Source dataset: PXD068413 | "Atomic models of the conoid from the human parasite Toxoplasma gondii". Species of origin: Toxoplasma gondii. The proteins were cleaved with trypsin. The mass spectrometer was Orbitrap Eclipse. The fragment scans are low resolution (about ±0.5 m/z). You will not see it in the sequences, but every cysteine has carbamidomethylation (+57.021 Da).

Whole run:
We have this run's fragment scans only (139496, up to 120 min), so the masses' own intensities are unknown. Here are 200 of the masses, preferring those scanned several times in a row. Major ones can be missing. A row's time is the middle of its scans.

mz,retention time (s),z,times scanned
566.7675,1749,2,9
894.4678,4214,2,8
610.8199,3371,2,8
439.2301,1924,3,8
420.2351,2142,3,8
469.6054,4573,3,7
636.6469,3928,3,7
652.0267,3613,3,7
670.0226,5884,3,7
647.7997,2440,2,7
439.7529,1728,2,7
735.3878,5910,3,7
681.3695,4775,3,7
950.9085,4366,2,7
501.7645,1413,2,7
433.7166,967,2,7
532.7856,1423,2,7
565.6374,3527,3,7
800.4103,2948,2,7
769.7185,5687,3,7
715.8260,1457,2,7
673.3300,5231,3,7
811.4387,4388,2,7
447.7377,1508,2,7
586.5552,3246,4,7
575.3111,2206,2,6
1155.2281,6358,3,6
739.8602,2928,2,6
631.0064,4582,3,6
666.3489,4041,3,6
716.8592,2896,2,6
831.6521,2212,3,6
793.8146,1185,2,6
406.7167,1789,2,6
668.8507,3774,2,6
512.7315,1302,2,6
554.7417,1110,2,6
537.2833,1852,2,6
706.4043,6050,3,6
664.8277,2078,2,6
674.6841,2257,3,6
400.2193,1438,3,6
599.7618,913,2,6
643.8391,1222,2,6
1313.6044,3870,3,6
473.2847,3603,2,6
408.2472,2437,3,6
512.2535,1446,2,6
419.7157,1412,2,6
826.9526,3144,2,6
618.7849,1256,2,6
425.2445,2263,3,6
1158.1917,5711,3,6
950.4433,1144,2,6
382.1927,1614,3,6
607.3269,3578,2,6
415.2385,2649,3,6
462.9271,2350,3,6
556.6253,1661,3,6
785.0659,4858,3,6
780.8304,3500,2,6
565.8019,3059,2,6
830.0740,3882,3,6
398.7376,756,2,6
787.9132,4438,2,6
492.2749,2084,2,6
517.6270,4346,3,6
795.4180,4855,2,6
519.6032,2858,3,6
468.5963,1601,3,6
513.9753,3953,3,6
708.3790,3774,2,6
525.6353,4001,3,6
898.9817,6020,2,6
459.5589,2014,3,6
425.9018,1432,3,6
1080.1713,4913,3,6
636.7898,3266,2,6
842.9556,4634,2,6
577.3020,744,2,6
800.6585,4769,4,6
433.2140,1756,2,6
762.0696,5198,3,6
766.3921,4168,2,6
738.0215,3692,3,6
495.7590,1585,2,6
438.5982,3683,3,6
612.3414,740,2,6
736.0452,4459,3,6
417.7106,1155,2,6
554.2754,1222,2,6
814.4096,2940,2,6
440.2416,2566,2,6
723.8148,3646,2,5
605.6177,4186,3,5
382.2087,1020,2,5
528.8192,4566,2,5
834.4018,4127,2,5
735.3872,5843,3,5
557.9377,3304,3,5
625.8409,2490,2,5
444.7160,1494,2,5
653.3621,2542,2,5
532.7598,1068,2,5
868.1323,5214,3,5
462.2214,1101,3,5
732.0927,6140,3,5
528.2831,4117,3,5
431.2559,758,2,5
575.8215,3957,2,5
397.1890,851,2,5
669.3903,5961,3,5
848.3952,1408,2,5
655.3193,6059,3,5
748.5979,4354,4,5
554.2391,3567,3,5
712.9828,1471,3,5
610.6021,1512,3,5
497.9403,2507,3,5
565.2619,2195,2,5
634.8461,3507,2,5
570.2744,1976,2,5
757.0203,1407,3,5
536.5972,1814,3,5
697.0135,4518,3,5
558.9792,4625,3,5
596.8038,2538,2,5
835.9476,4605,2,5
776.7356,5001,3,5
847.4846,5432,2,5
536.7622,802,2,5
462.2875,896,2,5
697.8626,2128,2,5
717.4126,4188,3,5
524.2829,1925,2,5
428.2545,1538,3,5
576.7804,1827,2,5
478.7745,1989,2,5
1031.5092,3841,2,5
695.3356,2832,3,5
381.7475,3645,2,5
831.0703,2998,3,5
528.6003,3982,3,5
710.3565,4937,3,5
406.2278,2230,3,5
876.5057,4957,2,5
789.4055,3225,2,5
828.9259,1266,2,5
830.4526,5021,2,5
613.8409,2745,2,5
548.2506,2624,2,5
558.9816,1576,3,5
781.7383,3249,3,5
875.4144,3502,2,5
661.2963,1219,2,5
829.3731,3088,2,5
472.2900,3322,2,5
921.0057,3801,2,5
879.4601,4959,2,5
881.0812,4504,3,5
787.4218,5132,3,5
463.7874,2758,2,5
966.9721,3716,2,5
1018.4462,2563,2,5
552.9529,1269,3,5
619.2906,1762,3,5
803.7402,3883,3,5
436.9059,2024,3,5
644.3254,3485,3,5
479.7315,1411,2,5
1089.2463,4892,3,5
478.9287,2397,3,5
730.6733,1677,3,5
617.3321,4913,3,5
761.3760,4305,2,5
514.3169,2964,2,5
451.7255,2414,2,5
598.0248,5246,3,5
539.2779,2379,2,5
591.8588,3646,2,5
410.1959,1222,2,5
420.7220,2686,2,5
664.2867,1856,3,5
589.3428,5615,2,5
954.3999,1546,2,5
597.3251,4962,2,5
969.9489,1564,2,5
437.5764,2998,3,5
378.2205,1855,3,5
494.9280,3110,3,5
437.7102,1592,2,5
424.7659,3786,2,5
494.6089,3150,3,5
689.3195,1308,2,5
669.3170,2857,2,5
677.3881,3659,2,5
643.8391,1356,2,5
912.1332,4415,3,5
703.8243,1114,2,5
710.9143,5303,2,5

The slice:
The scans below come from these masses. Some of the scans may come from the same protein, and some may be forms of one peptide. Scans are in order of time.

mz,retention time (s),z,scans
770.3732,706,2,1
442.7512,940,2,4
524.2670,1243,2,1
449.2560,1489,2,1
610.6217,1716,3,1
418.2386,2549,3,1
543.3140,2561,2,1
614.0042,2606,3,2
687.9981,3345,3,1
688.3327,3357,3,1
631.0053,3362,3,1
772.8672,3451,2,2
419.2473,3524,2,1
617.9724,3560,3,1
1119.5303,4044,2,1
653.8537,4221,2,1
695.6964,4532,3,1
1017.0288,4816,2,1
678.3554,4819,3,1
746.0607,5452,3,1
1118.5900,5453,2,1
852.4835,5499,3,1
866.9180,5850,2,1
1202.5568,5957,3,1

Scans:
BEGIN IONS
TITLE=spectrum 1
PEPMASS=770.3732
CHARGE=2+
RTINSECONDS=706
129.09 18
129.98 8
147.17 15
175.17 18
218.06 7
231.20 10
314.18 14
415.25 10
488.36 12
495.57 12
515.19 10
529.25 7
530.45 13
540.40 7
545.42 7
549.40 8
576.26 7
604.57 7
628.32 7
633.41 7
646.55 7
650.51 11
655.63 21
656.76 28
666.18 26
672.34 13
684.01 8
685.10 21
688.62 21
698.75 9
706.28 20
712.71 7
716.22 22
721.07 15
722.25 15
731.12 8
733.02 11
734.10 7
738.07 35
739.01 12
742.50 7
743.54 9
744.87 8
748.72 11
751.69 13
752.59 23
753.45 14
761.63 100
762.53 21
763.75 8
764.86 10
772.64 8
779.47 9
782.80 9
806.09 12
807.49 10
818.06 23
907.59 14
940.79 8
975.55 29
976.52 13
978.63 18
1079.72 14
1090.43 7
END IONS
Peptide call: ETTETAKETTETAK
Estimated confidence: 99%
Interpreted peaks: prec-H2O 2+ 761.63, y12 2+ 655.63, y9 978.63, y1 147.17, y10 1079.72, b3-H2O 314.18, y8 907.59, y6 650.51, b2 231.20, y7 779.47, b7-H2O 743.54, y5 549.40, y10 2+ 540.40, y12-H2O 2+ 646.55

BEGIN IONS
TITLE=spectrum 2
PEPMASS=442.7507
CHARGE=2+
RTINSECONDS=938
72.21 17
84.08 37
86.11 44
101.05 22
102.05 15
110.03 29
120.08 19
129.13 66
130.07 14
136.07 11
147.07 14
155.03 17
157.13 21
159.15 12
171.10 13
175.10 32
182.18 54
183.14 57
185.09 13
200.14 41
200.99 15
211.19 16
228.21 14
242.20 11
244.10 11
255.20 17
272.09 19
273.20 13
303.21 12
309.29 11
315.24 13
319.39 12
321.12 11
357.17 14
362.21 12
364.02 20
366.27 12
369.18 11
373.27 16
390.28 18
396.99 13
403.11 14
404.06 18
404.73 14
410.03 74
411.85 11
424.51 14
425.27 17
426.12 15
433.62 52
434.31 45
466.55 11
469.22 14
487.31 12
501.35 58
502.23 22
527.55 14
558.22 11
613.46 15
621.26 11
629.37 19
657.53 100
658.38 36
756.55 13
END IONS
Peptide call: QVGVQTPR
Estimated confidence: 98%
Interpreted peaks: y6 657.53, y4 501.35, prec-H2O 2+ 433.62, a2 200.14, y6 isotope 658.38, y1 175.10, a1 101.05, y4 isotope 502.23, y1-H2O 157.13, y2 272.09, imm. V 72.21, y2-NH3 255.20, b2-NH3 211.19, y3 373.27, b6 613.46, b2 228.21, y7 756.55, b4-H2O 366.27

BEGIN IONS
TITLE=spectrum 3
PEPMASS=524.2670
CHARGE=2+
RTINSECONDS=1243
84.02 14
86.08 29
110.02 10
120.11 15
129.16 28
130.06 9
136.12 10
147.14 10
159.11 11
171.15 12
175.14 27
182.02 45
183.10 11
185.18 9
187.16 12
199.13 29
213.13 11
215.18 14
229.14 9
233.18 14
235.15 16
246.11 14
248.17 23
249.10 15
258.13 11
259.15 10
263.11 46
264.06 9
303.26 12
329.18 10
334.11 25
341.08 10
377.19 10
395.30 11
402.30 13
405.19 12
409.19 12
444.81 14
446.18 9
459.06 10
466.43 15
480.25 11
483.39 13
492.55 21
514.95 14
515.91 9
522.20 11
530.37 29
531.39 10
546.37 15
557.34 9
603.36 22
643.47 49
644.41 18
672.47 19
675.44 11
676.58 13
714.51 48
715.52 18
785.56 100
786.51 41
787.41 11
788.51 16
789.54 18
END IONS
Peptide call: DM(ox)AALQVQR
Estimated confidence: 99%
Interpreted peaks: y7 785.56, y5 643.47, y6 714.51, b2 263.11, y7 isotope 786.51, y4 530.37, imm. L/I 86.08, y1 175.14, b3 334.11, y6 isotope 715.52, y5 isotope 644.41, a2 235.15, y3 402.30, y2 303.26, b4 405.19, y4 isotope 531.39

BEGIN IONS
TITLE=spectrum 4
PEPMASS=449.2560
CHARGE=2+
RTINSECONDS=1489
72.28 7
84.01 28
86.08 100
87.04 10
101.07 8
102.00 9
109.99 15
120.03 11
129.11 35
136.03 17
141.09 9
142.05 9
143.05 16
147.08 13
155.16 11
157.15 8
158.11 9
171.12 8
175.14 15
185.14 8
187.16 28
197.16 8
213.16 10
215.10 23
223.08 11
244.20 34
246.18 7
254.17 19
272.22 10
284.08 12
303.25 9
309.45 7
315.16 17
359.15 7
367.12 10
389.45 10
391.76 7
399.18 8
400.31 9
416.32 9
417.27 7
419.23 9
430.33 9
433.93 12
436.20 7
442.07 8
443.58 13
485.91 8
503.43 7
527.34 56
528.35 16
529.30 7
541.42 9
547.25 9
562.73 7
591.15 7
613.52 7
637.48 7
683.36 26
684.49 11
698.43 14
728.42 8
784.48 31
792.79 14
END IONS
Peptide call: ITGVPDAPK
Estimated confidence: 99%
Interpreted peaks: y5 527.34, y1-H2O 129.11, y2 or a3 244.20, y8 784.48, a2 187.16, y7 683.36, b2 215.10, b3-H2O 254.17, y3 315.16, y5 isotope 528.35, y1 147.08, y7 isotope 684.49, b3 272.22, y4 430.33, b2-H2O 197.16

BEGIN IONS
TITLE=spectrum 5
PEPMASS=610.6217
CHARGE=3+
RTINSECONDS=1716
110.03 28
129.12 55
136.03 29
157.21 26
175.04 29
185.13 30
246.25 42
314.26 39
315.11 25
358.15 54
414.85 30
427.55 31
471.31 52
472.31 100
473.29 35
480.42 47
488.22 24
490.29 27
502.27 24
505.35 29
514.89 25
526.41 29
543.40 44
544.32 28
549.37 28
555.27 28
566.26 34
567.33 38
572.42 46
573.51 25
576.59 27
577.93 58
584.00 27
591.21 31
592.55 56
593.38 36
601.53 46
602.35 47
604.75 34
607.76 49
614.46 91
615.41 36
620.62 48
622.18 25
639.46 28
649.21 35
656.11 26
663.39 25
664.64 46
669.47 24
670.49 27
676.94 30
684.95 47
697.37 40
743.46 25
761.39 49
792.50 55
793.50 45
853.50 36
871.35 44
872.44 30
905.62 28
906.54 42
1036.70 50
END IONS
Peptide call: YGHITPDSPTM(ox)AAPEAR
Estimated confidence: 99%
Interpreted peaks: y4 472.31, y6 614.46, b3 358.15, b4 471.31, y7 761.39, y9 2+ 480.42, b5 572.42, y5 543.40, y2 246.25, y6 isotope 615.41, y4 isotope 473.29, prec-H2O 3+ 604.75, y1 175.04, b10-H2O 2+ or y5-NH3 526.41, imm. H 110.03, y1-H2O 157.21, y7-H2O 743.46, y10-H2O 2+ 514.89, b6 669.47

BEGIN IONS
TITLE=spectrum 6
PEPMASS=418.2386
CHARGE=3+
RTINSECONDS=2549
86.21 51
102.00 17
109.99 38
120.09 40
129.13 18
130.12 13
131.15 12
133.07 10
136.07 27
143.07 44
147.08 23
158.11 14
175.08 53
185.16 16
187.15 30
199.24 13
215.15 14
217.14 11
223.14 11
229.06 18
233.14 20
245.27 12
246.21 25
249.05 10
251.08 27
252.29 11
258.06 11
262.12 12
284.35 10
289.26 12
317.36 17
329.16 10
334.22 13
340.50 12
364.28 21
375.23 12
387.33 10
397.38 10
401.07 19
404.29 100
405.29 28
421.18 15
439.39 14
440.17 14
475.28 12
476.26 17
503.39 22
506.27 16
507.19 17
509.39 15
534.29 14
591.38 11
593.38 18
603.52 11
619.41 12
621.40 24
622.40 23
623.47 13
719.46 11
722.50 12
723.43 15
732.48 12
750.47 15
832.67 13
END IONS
Peptide call: GLLHLSEVSAAR
Estimated confidence: 99%
Interpreted peaks: y4 404.29, y1 175.08, imm. L/I 86.21, imm. H 109.99, y4 isotope 405.29, y2 246.21, b6 621.40, y5 503.39, b7 750.47, y1-NH3 158.11, b7-H2O 732.48, y7 719.46

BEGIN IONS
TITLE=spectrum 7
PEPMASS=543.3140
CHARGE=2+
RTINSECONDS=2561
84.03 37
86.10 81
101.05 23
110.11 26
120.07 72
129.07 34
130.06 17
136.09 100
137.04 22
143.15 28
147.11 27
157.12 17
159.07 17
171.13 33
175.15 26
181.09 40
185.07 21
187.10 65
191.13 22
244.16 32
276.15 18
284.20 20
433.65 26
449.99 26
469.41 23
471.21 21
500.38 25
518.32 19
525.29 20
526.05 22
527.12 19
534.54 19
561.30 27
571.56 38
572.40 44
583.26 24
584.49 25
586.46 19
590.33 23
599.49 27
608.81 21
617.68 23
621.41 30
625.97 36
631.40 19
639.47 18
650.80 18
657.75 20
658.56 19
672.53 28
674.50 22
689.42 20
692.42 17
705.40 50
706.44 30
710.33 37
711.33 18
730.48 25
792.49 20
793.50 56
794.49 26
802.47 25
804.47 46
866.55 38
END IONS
Peptide call: VALLQADVEK
Estimated confidence: 99%
Interpreted peaks: imm. L/I 86.10, y1-H2O 129.07, b2 171.13, a2 143.15, y5 561.30, y1 147.11, y7 802.47, b5 525.29, b3 284.20, b8-H2O 792.49, y6 689.42, prec-H2O 2+ 534.54, y2 276.15

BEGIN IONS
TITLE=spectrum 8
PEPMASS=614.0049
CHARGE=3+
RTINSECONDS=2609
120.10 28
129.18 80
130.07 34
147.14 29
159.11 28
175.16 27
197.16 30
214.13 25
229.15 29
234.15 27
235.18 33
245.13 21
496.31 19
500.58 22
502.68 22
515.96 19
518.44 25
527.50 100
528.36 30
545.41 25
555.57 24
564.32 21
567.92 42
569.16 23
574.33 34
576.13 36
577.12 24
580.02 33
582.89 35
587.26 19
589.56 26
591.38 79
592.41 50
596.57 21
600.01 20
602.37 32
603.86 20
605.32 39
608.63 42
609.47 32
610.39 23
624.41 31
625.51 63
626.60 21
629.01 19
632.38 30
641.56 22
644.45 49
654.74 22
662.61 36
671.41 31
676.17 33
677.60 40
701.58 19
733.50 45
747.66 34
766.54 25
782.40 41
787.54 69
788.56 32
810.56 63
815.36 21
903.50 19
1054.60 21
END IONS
Peptide call: GRPLAEGEKDPVPFISK
Estimated confidence: 99%
Interpreted peaks: b10 2+ 527.50, y1-H2O 129.18, y5 591.38, y7 787.54, b8 810.56, b12 2+ 625.51, b11 2+ 576.13, b14 2+ 747.66, y7 isotope 788.56, b6 624.41, b2-NH3 197.16, y1 147.14, imm. F 120.10, y2 234.15, b2 214.13, b10-H2O 2+ 518.44, y11-H2O 2+ 600.01, y9 2+ 515.96

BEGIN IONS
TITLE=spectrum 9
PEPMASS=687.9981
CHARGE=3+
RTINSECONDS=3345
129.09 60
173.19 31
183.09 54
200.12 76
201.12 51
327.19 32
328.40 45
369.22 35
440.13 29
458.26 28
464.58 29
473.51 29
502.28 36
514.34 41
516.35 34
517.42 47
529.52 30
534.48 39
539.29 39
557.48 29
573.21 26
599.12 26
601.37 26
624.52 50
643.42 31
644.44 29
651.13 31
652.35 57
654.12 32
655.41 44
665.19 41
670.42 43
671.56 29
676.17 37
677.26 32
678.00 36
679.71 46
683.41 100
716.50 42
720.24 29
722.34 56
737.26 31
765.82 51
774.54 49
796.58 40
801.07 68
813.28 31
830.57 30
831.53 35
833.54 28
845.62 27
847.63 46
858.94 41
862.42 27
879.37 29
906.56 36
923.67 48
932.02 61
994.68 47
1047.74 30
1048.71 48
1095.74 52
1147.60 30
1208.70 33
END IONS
Peptide call: AQFDASSM(ox)ITYDDVGGLKK
Estimated confidence: 99%
Interpreted peaks: b2 200.12, y15 2+ 801.07, y17 2+ 932.02, y13 2+ or b13-H2O 2+ 722.34, y10 1095.74, y14 2+ 765.82, y9 994.68, y7 716.50, y5 502.28, y8 831.53, y11 1208.70, y6 601.37

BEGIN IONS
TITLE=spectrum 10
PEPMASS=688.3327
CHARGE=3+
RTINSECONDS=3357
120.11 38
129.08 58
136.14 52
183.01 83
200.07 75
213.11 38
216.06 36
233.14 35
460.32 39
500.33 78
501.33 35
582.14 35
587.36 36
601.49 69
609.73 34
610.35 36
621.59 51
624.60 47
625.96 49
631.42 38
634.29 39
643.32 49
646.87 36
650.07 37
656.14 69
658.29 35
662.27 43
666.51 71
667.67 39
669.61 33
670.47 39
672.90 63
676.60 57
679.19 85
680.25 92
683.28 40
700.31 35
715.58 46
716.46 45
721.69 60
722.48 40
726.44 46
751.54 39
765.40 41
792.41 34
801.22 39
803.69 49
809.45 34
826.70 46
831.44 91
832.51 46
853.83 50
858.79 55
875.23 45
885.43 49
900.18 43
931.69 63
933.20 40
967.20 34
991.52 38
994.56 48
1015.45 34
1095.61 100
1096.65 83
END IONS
Peptide call: AQFDASSM(ox)ITYDDVGGLKK via the M+1 peak
Estimated confidence: 99%
Interpreted peaks: y10 1095.61, y8 831.44, y10 isotope 1096.65, b2 200.07, y6 601.49, y16 2+ 858.79, imm. Y 136.14, y9 994.56, y8 isotope 832.51, y14 2+ 765.40, y15 2+ 801.22, imm. F 120.11, b15 2+ 809.45

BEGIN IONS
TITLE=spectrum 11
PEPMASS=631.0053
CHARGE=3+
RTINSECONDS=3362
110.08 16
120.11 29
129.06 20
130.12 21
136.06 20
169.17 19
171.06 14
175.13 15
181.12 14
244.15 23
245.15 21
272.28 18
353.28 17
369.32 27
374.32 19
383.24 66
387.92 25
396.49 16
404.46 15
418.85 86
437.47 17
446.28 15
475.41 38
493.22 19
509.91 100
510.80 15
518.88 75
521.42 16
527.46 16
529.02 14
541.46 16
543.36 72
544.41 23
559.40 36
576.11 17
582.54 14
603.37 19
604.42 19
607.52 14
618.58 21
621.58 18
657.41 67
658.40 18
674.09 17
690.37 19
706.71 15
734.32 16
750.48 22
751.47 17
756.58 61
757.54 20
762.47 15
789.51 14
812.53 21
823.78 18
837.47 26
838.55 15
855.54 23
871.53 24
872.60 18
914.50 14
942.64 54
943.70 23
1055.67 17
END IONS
Peptide call: M(ox)PHFVHALSVVNPSALR
Estimated confidence: 98%
Interpreted peaks: b9-H2O 2+ 509.91, b7 2+ 418.85, b9 2+ 518.88, y5 543.36, y6 657.41, b6 2+ 383.24, y7 756.58, y9 942.64, b8 2+ 475.41, b10-H2O 2+ 559.40, imm. F 120.11, y5 isotope 544.41, y9 isotope 943.70, y8 855.54, y7 isotope 757.54, y6 isotope 658.40, y5 2+ 272.28, y10 1055.67, imm. H 110.08, y4 446.28, y1 175.13

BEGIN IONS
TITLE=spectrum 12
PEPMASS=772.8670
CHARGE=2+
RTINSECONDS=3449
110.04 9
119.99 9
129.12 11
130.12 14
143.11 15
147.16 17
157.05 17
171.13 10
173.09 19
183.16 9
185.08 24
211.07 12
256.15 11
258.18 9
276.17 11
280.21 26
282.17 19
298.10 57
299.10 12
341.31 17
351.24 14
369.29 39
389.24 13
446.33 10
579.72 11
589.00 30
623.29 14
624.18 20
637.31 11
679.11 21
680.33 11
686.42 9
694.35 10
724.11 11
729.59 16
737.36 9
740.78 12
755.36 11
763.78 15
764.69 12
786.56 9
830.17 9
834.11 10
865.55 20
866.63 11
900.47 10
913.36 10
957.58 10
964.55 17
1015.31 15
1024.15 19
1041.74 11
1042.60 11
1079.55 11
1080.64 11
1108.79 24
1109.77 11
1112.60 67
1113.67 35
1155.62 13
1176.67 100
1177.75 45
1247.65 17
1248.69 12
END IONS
Peptide call: SPLAPDVDIEDM(ox)AR
Estimated confidence: 99%
Interpreted peaks: y10 1176.67, b3 298.10, y10 isotope 1177.75, b4 369.29, y10 2+ 589.00, b3-H2O 280.21, b2 185.08, y7 865.55, a2 or y1-H2O 157.05, y8 964.55, a4 341.31, y11 1247.65, y13 2+ 729.59, b4-H2O 351.24, y11 isotope 1248.69, y5 637.31, y7 isotope 866.63, y9 1079.55

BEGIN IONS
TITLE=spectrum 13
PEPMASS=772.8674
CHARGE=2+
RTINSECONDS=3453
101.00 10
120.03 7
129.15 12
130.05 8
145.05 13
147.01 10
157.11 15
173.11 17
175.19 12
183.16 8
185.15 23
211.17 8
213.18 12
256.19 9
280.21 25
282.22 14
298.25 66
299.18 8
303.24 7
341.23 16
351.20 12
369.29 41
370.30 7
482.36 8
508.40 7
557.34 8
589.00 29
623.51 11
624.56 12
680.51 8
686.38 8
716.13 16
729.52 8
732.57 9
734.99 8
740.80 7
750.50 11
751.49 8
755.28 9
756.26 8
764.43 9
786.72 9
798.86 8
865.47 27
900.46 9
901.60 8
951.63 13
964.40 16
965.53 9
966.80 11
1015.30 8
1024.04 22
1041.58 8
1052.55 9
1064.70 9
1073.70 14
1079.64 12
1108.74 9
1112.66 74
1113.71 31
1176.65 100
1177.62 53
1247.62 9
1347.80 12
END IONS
Same precursor as scan 12 and at about the same time. The peaks in common include that scan's b4, y7, y8, y9, y10, y10 2+, y11 and y13 2+.
Peptide call: SPLAPDVDIEDM(ox)AR
Estimated confidence: 99%
Interpreted peaks: y10 1176.65, b3 298.25, y10 isotope 1177.62, b4 369.29, y10 2+ 589.00, y7 865.47, b3-H2O 280.21, b2 185.15, a4 341.23, y8 964.40, a2 157.11, y11 2+ 624.56, b4-H2O 351.20, y1 175.19, y9 1079.64, y6 750.50, y8 isotope 965.53, y11 1247.62, b7 680.51, y13 2+ 729.52, y4 508.40, b4 isotope 370.30

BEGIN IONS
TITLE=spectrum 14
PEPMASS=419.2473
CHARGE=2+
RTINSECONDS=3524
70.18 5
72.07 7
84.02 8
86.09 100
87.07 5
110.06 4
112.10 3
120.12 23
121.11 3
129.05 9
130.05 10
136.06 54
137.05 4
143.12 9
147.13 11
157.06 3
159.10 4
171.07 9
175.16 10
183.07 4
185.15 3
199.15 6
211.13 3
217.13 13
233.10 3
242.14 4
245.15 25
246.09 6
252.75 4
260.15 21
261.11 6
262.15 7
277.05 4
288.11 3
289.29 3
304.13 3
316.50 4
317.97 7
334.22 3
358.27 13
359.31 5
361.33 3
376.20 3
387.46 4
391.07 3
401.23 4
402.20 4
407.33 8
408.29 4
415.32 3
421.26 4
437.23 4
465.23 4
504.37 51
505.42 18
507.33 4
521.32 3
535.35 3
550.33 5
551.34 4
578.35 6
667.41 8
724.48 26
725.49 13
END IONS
Peptide call: LGYPFLK
Estimated confidence: 95%
Interpreted peaks: imm. Y 136.06, y4 504.37, y6 724.48, imm. F 120.12, y2 260.15, y4 isotope 505.42, y6 isotope 725.49, y1 147.13, y1-NH3 130.05, b2 171.07, a2 143.12, y1-H2O 129.05, y3 407.33, y5 667.41, b5 578.35, imm. P 70.18, a5 550.33, b3 334.22

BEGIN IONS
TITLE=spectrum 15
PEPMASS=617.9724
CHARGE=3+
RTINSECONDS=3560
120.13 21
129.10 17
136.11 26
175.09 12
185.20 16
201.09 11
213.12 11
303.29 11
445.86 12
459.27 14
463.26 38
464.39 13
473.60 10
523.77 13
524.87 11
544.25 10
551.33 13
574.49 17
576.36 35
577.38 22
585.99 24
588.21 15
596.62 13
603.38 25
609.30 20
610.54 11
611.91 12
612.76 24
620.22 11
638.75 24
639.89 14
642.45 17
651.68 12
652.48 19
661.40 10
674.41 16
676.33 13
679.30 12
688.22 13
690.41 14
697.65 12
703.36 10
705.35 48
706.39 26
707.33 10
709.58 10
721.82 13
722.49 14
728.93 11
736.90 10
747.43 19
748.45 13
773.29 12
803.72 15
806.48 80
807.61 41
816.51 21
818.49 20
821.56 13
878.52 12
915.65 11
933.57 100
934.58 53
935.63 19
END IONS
Peptide call: RLEGFSGADITEICQR
Estimated confidence: 99%
Interpreted peaks: b9 933.57, y6 806.48, b9 isotope 934.58, y5 705.35, y6 isotope 807.61, y3 463.26, y4 576.36, y5 isotope 706.39, b5 603.38, imm. F 120.13, b8 818.49, b7 747.43, b11 2+ 574.49, b6 690.41, y3 isotope 464.39, b10 2+ 523.77, y1 175.09, y2 303.29

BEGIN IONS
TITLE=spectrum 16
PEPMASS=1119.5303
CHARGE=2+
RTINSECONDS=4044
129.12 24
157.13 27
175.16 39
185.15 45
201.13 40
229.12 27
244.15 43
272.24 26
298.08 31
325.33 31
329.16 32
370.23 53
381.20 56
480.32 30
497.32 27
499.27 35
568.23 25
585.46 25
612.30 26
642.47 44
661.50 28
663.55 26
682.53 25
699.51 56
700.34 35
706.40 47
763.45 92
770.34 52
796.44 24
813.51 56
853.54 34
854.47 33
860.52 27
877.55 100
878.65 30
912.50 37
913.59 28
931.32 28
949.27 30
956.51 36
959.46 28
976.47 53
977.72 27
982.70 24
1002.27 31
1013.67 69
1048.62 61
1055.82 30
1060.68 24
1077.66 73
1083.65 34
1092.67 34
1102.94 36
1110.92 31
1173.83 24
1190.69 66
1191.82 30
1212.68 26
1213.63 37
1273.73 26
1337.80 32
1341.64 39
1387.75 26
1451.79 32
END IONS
Peptide call: AIANECGANFLTVNGPEVM(ox)SK
Estimated confidence: 99%
Interpreted peaks: y8 877.55, y7 763.45, y10 1077.66, y11 1190.69, b10 1048.62, y3 381.20, b4 370.23, y9 976.47, b8-NH3 770.34, y6 706.40, b2 185.15, b5 499.27, y12 1337.80, y13 1451.79, prec-H2O 2+ 1110.92, y4 480.32, y11 isotope 1191.82, y8 isotope 878.65, y9-NH3 959.46, y8-NH3 860.52, a2 157.13, y1-H2O 129.12

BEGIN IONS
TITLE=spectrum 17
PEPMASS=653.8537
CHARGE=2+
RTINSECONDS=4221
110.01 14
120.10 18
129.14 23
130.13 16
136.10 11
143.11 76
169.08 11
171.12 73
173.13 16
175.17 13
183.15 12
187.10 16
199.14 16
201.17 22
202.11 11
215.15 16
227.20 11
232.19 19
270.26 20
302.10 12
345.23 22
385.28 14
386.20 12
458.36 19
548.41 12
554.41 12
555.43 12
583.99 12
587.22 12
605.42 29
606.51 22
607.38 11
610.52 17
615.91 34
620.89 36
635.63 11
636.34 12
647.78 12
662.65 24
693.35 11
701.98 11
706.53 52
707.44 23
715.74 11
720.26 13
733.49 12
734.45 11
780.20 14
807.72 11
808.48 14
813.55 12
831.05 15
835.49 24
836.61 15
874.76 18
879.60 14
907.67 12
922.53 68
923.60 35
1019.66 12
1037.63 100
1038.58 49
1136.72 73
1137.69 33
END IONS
Peptide call: AVVDSETFLLGR
Estimated confidence: 99%
Interpreted peaks: y9 1037.63, a2 143.11, b2 171.12, y10 1136.72, y8 922.53, y6 706.53, y9 isotope 1038.58, y8 isotope 923.60, y10 isotope 1137.69, y5 605.42, y7 835.49, y6 isotope 707.44, y3 345.23, b3 270.26, y2 232.19, y4 458.36, imm. F 120.10, y2-NH3 215.15, y7 isotope 836.61, b4 385.28, y1 175.17

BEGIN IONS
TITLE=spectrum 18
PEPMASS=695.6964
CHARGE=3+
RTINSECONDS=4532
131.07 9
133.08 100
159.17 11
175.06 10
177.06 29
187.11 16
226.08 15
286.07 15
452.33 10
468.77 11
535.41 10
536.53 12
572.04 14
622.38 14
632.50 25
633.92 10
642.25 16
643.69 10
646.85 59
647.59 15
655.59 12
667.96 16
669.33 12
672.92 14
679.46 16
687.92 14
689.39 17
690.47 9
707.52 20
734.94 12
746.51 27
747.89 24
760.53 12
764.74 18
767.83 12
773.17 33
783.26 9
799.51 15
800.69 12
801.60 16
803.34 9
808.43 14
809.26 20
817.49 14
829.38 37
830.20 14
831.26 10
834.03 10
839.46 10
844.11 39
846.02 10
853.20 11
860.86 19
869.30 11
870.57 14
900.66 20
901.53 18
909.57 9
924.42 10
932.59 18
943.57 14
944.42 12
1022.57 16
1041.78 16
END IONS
Peptide call: EGVLAADRDLIDAGGPGGFVR
Estimated confidence: 99%
Interpreted peaks: y17 2+ 844.11, y15 2+ 773.17, y8 746.51, y6 632.50, y18 2+ 900.66, y10 932.59, y7 689.39, b2 187.11, y9-H2O or y16-H2O 2+ 799.51, b3 286.07, y16 2+ 808.43, y9 817.49, a2 159.17, y5 535.41, y1 175.06, b5-H2O 452.33, b9-H2O 909.57, y7 isotope 690.47

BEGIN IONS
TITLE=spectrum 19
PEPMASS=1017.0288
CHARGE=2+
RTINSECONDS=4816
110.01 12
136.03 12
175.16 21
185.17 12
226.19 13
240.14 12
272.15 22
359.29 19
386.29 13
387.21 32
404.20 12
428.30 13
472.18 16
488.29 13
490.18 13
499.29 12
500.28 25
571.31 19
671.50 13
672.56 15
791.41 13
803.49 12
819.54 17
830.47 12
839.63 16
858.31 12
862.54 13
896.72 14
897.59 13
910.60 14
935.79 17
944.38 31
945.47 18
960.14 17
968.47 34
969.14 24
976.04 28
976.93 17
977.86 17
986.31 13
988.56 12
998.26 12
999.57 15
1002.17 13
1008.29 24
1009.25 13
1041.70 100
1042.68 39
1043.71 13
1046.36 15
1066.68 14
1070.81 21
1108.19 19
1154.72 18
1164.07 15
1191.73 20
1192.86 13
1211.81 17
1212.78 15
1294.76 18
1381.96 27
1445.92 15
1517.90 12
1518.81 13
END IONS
Peptide call: QQM(ox)LASM(ox)GLPSSVQALIAR
Estimated confidence: 99%
Interpreted peaks: y10 1041.70, y10 isotope 1042.68, b3-NH3 387.21, y9 or y18-H2O 2+ 944.38, b4-NH3 500.28, prec-H2O 2+ 1008.29, y1 175.16, b5-NH3 571.31, y3 359.29, y11 1154.72, y12 1211.81, y8-H2O 839.63, y12 isotope 1212.78, y14 1445.92, y6 671.50, b2-NH3 240.14, b3 404.20, b4-H2O 499.29

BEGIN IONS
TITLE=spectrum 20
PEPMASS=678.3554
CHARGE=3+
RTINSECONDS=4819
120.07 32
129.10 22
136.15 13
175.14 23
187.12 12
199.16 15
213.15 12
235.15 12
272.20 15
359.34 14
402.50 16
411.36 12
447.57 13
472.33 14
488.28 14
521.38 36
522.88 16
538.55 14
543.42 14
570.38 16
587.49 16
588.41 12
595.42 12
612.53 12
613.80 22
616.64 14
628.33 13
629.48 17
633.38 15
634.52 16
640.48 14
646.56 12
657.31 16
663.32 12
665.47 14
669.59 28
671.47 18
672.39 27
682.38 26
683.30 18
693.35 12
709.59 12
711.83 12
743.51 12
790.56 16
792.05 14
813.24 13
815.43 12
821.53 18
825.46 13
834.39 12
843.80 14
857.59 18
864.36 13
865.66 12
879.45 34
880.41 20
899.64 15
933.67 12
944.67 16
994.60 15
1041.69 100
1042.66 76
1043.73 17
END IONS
The same neutral mass as scan 19, at another charge and at about the same time. Recurring here: that scan's y1, y3, y6 and y10.
Peptide call: QQM(ox)LASM(ox)GLPSSVQALIAR
Estimated confidence: 99%
Interpreted peaks: y10 1041.69, y10 isotope 1042.66, y10 2+ 521.38, b8 879.45, y1 175.14, b8 isotope 880.41, y8 857.59, y6 671.47, b5-H2O 570.38, y9 944.67, y5 2+ 272.20, y3 359.34, y4 472.33, y5 543.42, y16 2+ 815.43

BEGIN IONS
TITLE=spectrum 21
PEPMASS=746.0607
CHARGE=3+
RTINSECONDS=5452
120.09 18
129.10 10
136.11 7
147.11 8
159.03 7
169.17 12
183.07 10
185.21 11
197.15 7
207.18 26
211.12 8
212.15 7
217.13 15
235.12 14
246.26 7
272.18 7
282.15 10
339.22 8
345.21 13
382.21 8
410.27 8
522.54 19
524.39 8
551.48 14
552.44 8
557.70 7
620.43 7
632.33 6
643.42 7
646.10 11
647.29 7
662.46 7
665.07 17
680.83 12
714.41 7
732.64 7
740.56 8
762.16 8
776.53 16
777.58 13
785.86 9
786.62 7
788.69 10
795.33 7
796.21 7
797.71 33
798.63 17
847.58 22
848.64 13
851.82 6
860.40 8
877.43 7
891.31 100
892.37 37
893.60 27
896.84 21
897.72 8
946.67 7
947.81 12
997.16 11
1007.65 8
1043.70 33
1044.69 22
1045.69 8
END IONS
Peptide call: SFFSSSPPSPTAPVAGNLFVVK
Estimated confidence: 99%
Interpreted peaks: y16 2+ 797.71, y10 1043.70, a2 207.18, y10 isotope 1044.69, y8 847.58, y10 2+ 522.54, imm. F 120.09, y7 776.53, b2-H2O 217.13, b2 235.12, y3 345.21, y8 isotope 848.64, b13 2+ 646.10, y16-H2O 2+ 788.69, y1-H2O 129.10, b3 382.21, y1 147.11, y2 246.26, b6 643.42, y9 946.67

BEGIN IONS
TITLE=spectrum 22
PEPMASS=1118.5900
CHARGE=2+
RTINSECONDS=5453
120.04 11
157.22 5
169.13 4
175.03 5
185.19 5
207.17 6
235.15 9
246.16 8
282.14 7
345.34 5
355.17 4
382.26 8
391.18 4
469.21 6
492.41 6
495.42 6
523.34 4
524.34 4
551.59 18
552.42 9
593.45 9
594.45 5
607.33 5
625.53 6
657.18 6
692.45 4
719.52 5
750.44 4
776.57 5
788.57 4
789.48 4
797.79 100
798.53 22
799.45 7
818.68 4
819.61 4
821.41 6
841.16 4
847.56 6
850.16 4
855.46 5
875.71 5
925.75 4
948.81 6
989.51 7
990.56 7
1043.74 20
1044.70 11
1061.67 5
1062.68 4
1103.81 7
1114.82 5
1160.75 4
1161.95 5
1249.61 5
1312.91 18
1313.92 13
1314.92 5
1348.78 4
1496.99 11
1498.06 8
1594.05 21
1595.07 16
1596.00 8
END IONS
The same neutral mass as scan 21, at another charge and at about the same time. Recurring here: that scan's b2, b3, y2, y3, y7, y8, y10 and y16 2+.
Peptide call: SFFSSSPPSPTAPVAGNLFVVK
Estimated confidence: 99%
Interpreted peaks: y16 2+ 797.79, y16 1594.05, y10 1043.74, y13 1312.91, y16 isotope 1595.07, y13 isotope 1313.92, imm. F 120.04, y10 isotope 1044.70, y15 1496.99, b2 235.15, y2 246.16, b3 382.26, y15 isotope 1498.06, y8 847.56, y4 492.41, a2 207.17, b4 469.21, y13 2+ 657.18, y7 776.57, y11 1114.82, y3 345.34, y6 719.52, y17 2+ 841.16

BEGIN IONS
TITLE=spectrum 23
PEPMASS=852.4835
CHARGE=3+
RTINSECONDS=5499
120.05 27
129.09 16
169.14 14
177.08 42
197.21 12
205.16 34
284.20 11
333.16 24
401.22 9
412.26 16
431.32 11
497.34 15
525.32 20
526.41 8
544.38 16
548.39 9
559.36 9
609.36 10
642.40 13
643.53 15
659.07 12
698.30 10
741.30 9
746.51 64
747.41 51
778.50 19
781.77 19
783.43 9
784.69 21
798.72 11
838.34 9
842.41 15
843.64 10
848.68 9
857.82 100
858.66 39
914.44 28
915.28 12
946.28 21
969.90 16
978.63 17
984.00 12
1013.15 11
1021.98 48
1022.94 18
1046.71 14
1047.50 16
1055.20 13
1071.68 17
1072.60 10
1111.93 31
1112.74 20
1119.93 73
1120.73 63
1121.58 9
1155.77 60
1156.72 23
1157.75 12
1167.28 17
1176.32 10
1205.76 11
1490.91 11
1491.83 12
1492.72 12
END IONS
Peptide call: GFLPVSQLPSFVKPSSQLVGAQLR
Estimated confidence: 90%
Interpreted peaks: y16 2+ 857.82, y21 2+ 1119.93, y11 1155.77, y19 2+ 1021.98, a2 177.08, b2 205.16, y17 2+ 914.44, imm. F 120.05, y11 isotope 1156.72, y22 3+ or b15-NH3 2+ 784.69, y22-H2O 2+ 1167.28, y5 544.38, y6 643.53, b8 842.41, y12 2+ 642.40, y22 2+ 1176.32, y16-H2O 2+ 848.68

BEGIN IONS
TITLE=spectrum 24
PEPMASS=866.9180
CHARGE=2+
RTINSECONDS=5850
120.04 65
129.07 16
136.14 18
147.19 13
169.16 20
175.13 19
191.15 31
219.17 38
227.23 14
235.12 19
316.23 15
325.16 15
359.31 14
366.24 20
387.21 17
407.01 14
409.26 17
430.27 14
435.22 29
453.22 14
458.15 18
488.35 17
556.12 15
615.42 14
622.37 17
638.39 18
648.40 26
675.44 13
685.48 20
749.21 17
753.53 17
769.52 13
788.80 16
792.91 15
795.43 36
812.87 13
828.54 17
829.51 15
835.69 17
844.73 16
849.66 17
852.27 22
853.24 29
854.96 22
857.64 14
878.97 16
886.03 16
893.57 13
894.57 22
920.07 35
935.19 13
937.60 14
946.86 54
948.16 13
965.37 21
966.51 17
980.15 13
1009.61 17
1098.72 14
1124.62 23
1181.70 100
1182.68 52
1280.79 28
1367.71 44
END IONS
Peptide call: AFFSVGDDVFCEVIK
Estimated confidence: 99%
Interpreted peaks: y10 1181.70, imm. F 120.04, y10 isotope 1182.68, y12 1367.71, b2 219.17, y6 795.43, a2 191.15, b4-H2O 435.22, y11 1280.79, y5 648.40, y9 1124.62, y7 894.57, b3 366.24, y8 1009.61, y4 488.35, y1-H2O 129.07, b4 453.22, y3 359.31, y1 147.19

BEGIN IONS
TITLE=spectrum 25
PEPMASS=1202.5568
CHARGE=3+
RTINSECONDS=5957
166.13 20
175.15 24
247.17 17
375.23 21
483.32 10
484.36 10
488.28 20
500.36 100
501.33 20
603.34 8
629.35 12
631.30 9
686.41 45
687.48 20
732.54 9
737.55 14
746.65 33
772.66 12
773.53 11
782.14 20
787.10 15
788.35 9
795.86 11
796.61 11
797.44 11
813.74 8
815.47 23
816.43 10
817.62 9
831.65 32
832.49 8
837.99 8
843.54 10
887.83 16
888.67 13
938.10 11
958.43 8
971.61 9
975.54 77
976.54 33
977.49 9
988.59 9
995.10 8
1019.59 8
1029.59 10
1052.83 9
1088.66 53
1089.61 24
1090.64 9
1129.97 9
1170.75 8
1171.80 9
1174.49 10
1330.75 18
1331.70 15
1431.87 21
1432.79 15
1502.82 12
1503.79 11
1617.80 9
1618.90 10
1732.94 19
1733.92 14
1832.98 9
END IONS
Peptide call: VM(ox)QIDTDGKDDQEVALVDDATELICEGEPLDR
Estimated confidence: 99%
Interpreted peaks: y4 500.36, y8 975.54, y9 1088.66, y6 686.41, y8 isotope 976.54, b13 2+ 746.65, b15 2+ 831.65, y1 175.15, y9 isotope 1089.61, y7 815.47, b3 375.23, y12 1431.87, y6 isotope 687.48, b4 488.28, y4 isotope 501.33, y15 1732.94, y11 1330.75, b2 247.17, y11 isotope 1331.70, y12 isotope 1432.79, y15 isotope 1733.92, y13 1502.82, y5 629.35, b14 2+ 795.86, y13 isotope 1503.79, y7 isotope 816.43, y4-NH3 483.32, y14 isotope 1618.90, b19 2+ 1052.83, y14 1617.80, b18 2+ 995.10, y8-NH3 958.43, b5 603.34

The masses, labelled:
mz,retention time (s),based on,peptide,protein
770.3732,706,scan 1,ETTETAKETTETAK,CDC48AP
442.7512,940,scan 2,QVGVQTPR,CDC48AP
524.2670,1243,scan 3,DM(ox)AALQVQR,CDC48AP
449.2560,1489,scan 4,ITGVPDAPK,S1 RNA binding domain-containing protein (S8GGP0)
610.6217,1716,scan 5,YGHITPDSPTM(ox)AAPEAR,S1 RNA binding domain-containing protein (S8GGP0)
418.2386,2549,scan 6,GLLHLSEVSAAR,S1 RNA binding domain-containing protein (S8GGP0)
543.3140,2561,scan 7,VALLQADVEK,S1 RNA binding domain-containing protein (S8GGP0)
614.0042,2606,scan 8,GRPLAEGEKDPVPFISK,CDC48AP
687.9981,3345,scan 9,AQFDASSM(ox)ITYDDVGGLKK,CDC48AP
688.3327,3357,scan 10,AQFDASSM(ox)ITYDDVGGLKK via the M+1 peak,CDC48AP
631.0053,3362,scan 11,M(ox)PHFVHALSVVNPSALR,CDC48AP
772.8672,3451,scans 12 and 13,SPLAPDVDIEDM(ox)AR,CDC48AP
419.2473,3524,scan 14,LGYPFLK,S1 RNA binding domain-containing protein (S8GGP0)
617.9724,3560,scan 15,RLEGFSGADITEICQR,CDC48AP
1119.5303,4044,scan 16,AIANECGANFLTVNGPEVM(ox)SK,CDC48AP
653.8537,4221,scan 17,AVVDSETFLLGR,S1 RNA binding domain-containing protein (S8GGP0)
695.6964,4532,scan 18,EGVLAADRDLIDAGGPGGFVR,S1 RNA binding domain-containing protein (S8GGP0)
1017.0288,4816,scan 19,QQM(ox)LASM(ox)GLPSSVQALIAR,S1 RNA binding domain-containing protein (S8GGP0)
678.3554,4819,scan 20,QQM(ox)LASM(ox)GLPSSVQALIAR,S1 RNA binding domain-containing protein (S8GGP0)
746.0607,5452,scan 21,SFFSSSPPSPTAPVAGNLFVVK,CDC48AP
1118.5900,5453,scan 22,SFFSSSPPSPTAPVAGNLFVVK,CDC48AP
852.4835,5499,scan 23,GFLPVSQLPSFVKPSSQLVGAQLR,S1 RNA binding domain-containing protein (S8GGP0)
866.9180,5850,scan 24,AFFSVGDDVFCEVIK,S1 RNA binding domain-containing protein (S8GGP0)
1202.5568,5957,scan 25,VM(ox)QIDTDGKDDQEVALVDDATELICEGEPLDR,CDC48AP

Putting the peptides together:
- Scans 1, 2, 3, 8, 9, 10, 11, 12, 13, 15, 16, 21, 22 and 25: 11 peptides of Cell division protein CDC48AP (CDC48AP, A0A125YJG8). These scans cover residues 229-250, 266-274, 412-462, 483-490, 508-528, 700-716, 915-944, 961-977 and 1014-1027 of its 1044 residues.
- Scans 4, 5, 6, 7, 14, 17, 18, 19, 20, 23 and 24: 10 peptides of S1 RNA binding domain-containing protein (TGME49_286620, S8GGP0). These scans cover residues 336-344, 509-529, 659-694, 703-714, 1088-1094, 1144-1158, 1211-1244 and 1290-1301 of its 1523 residues.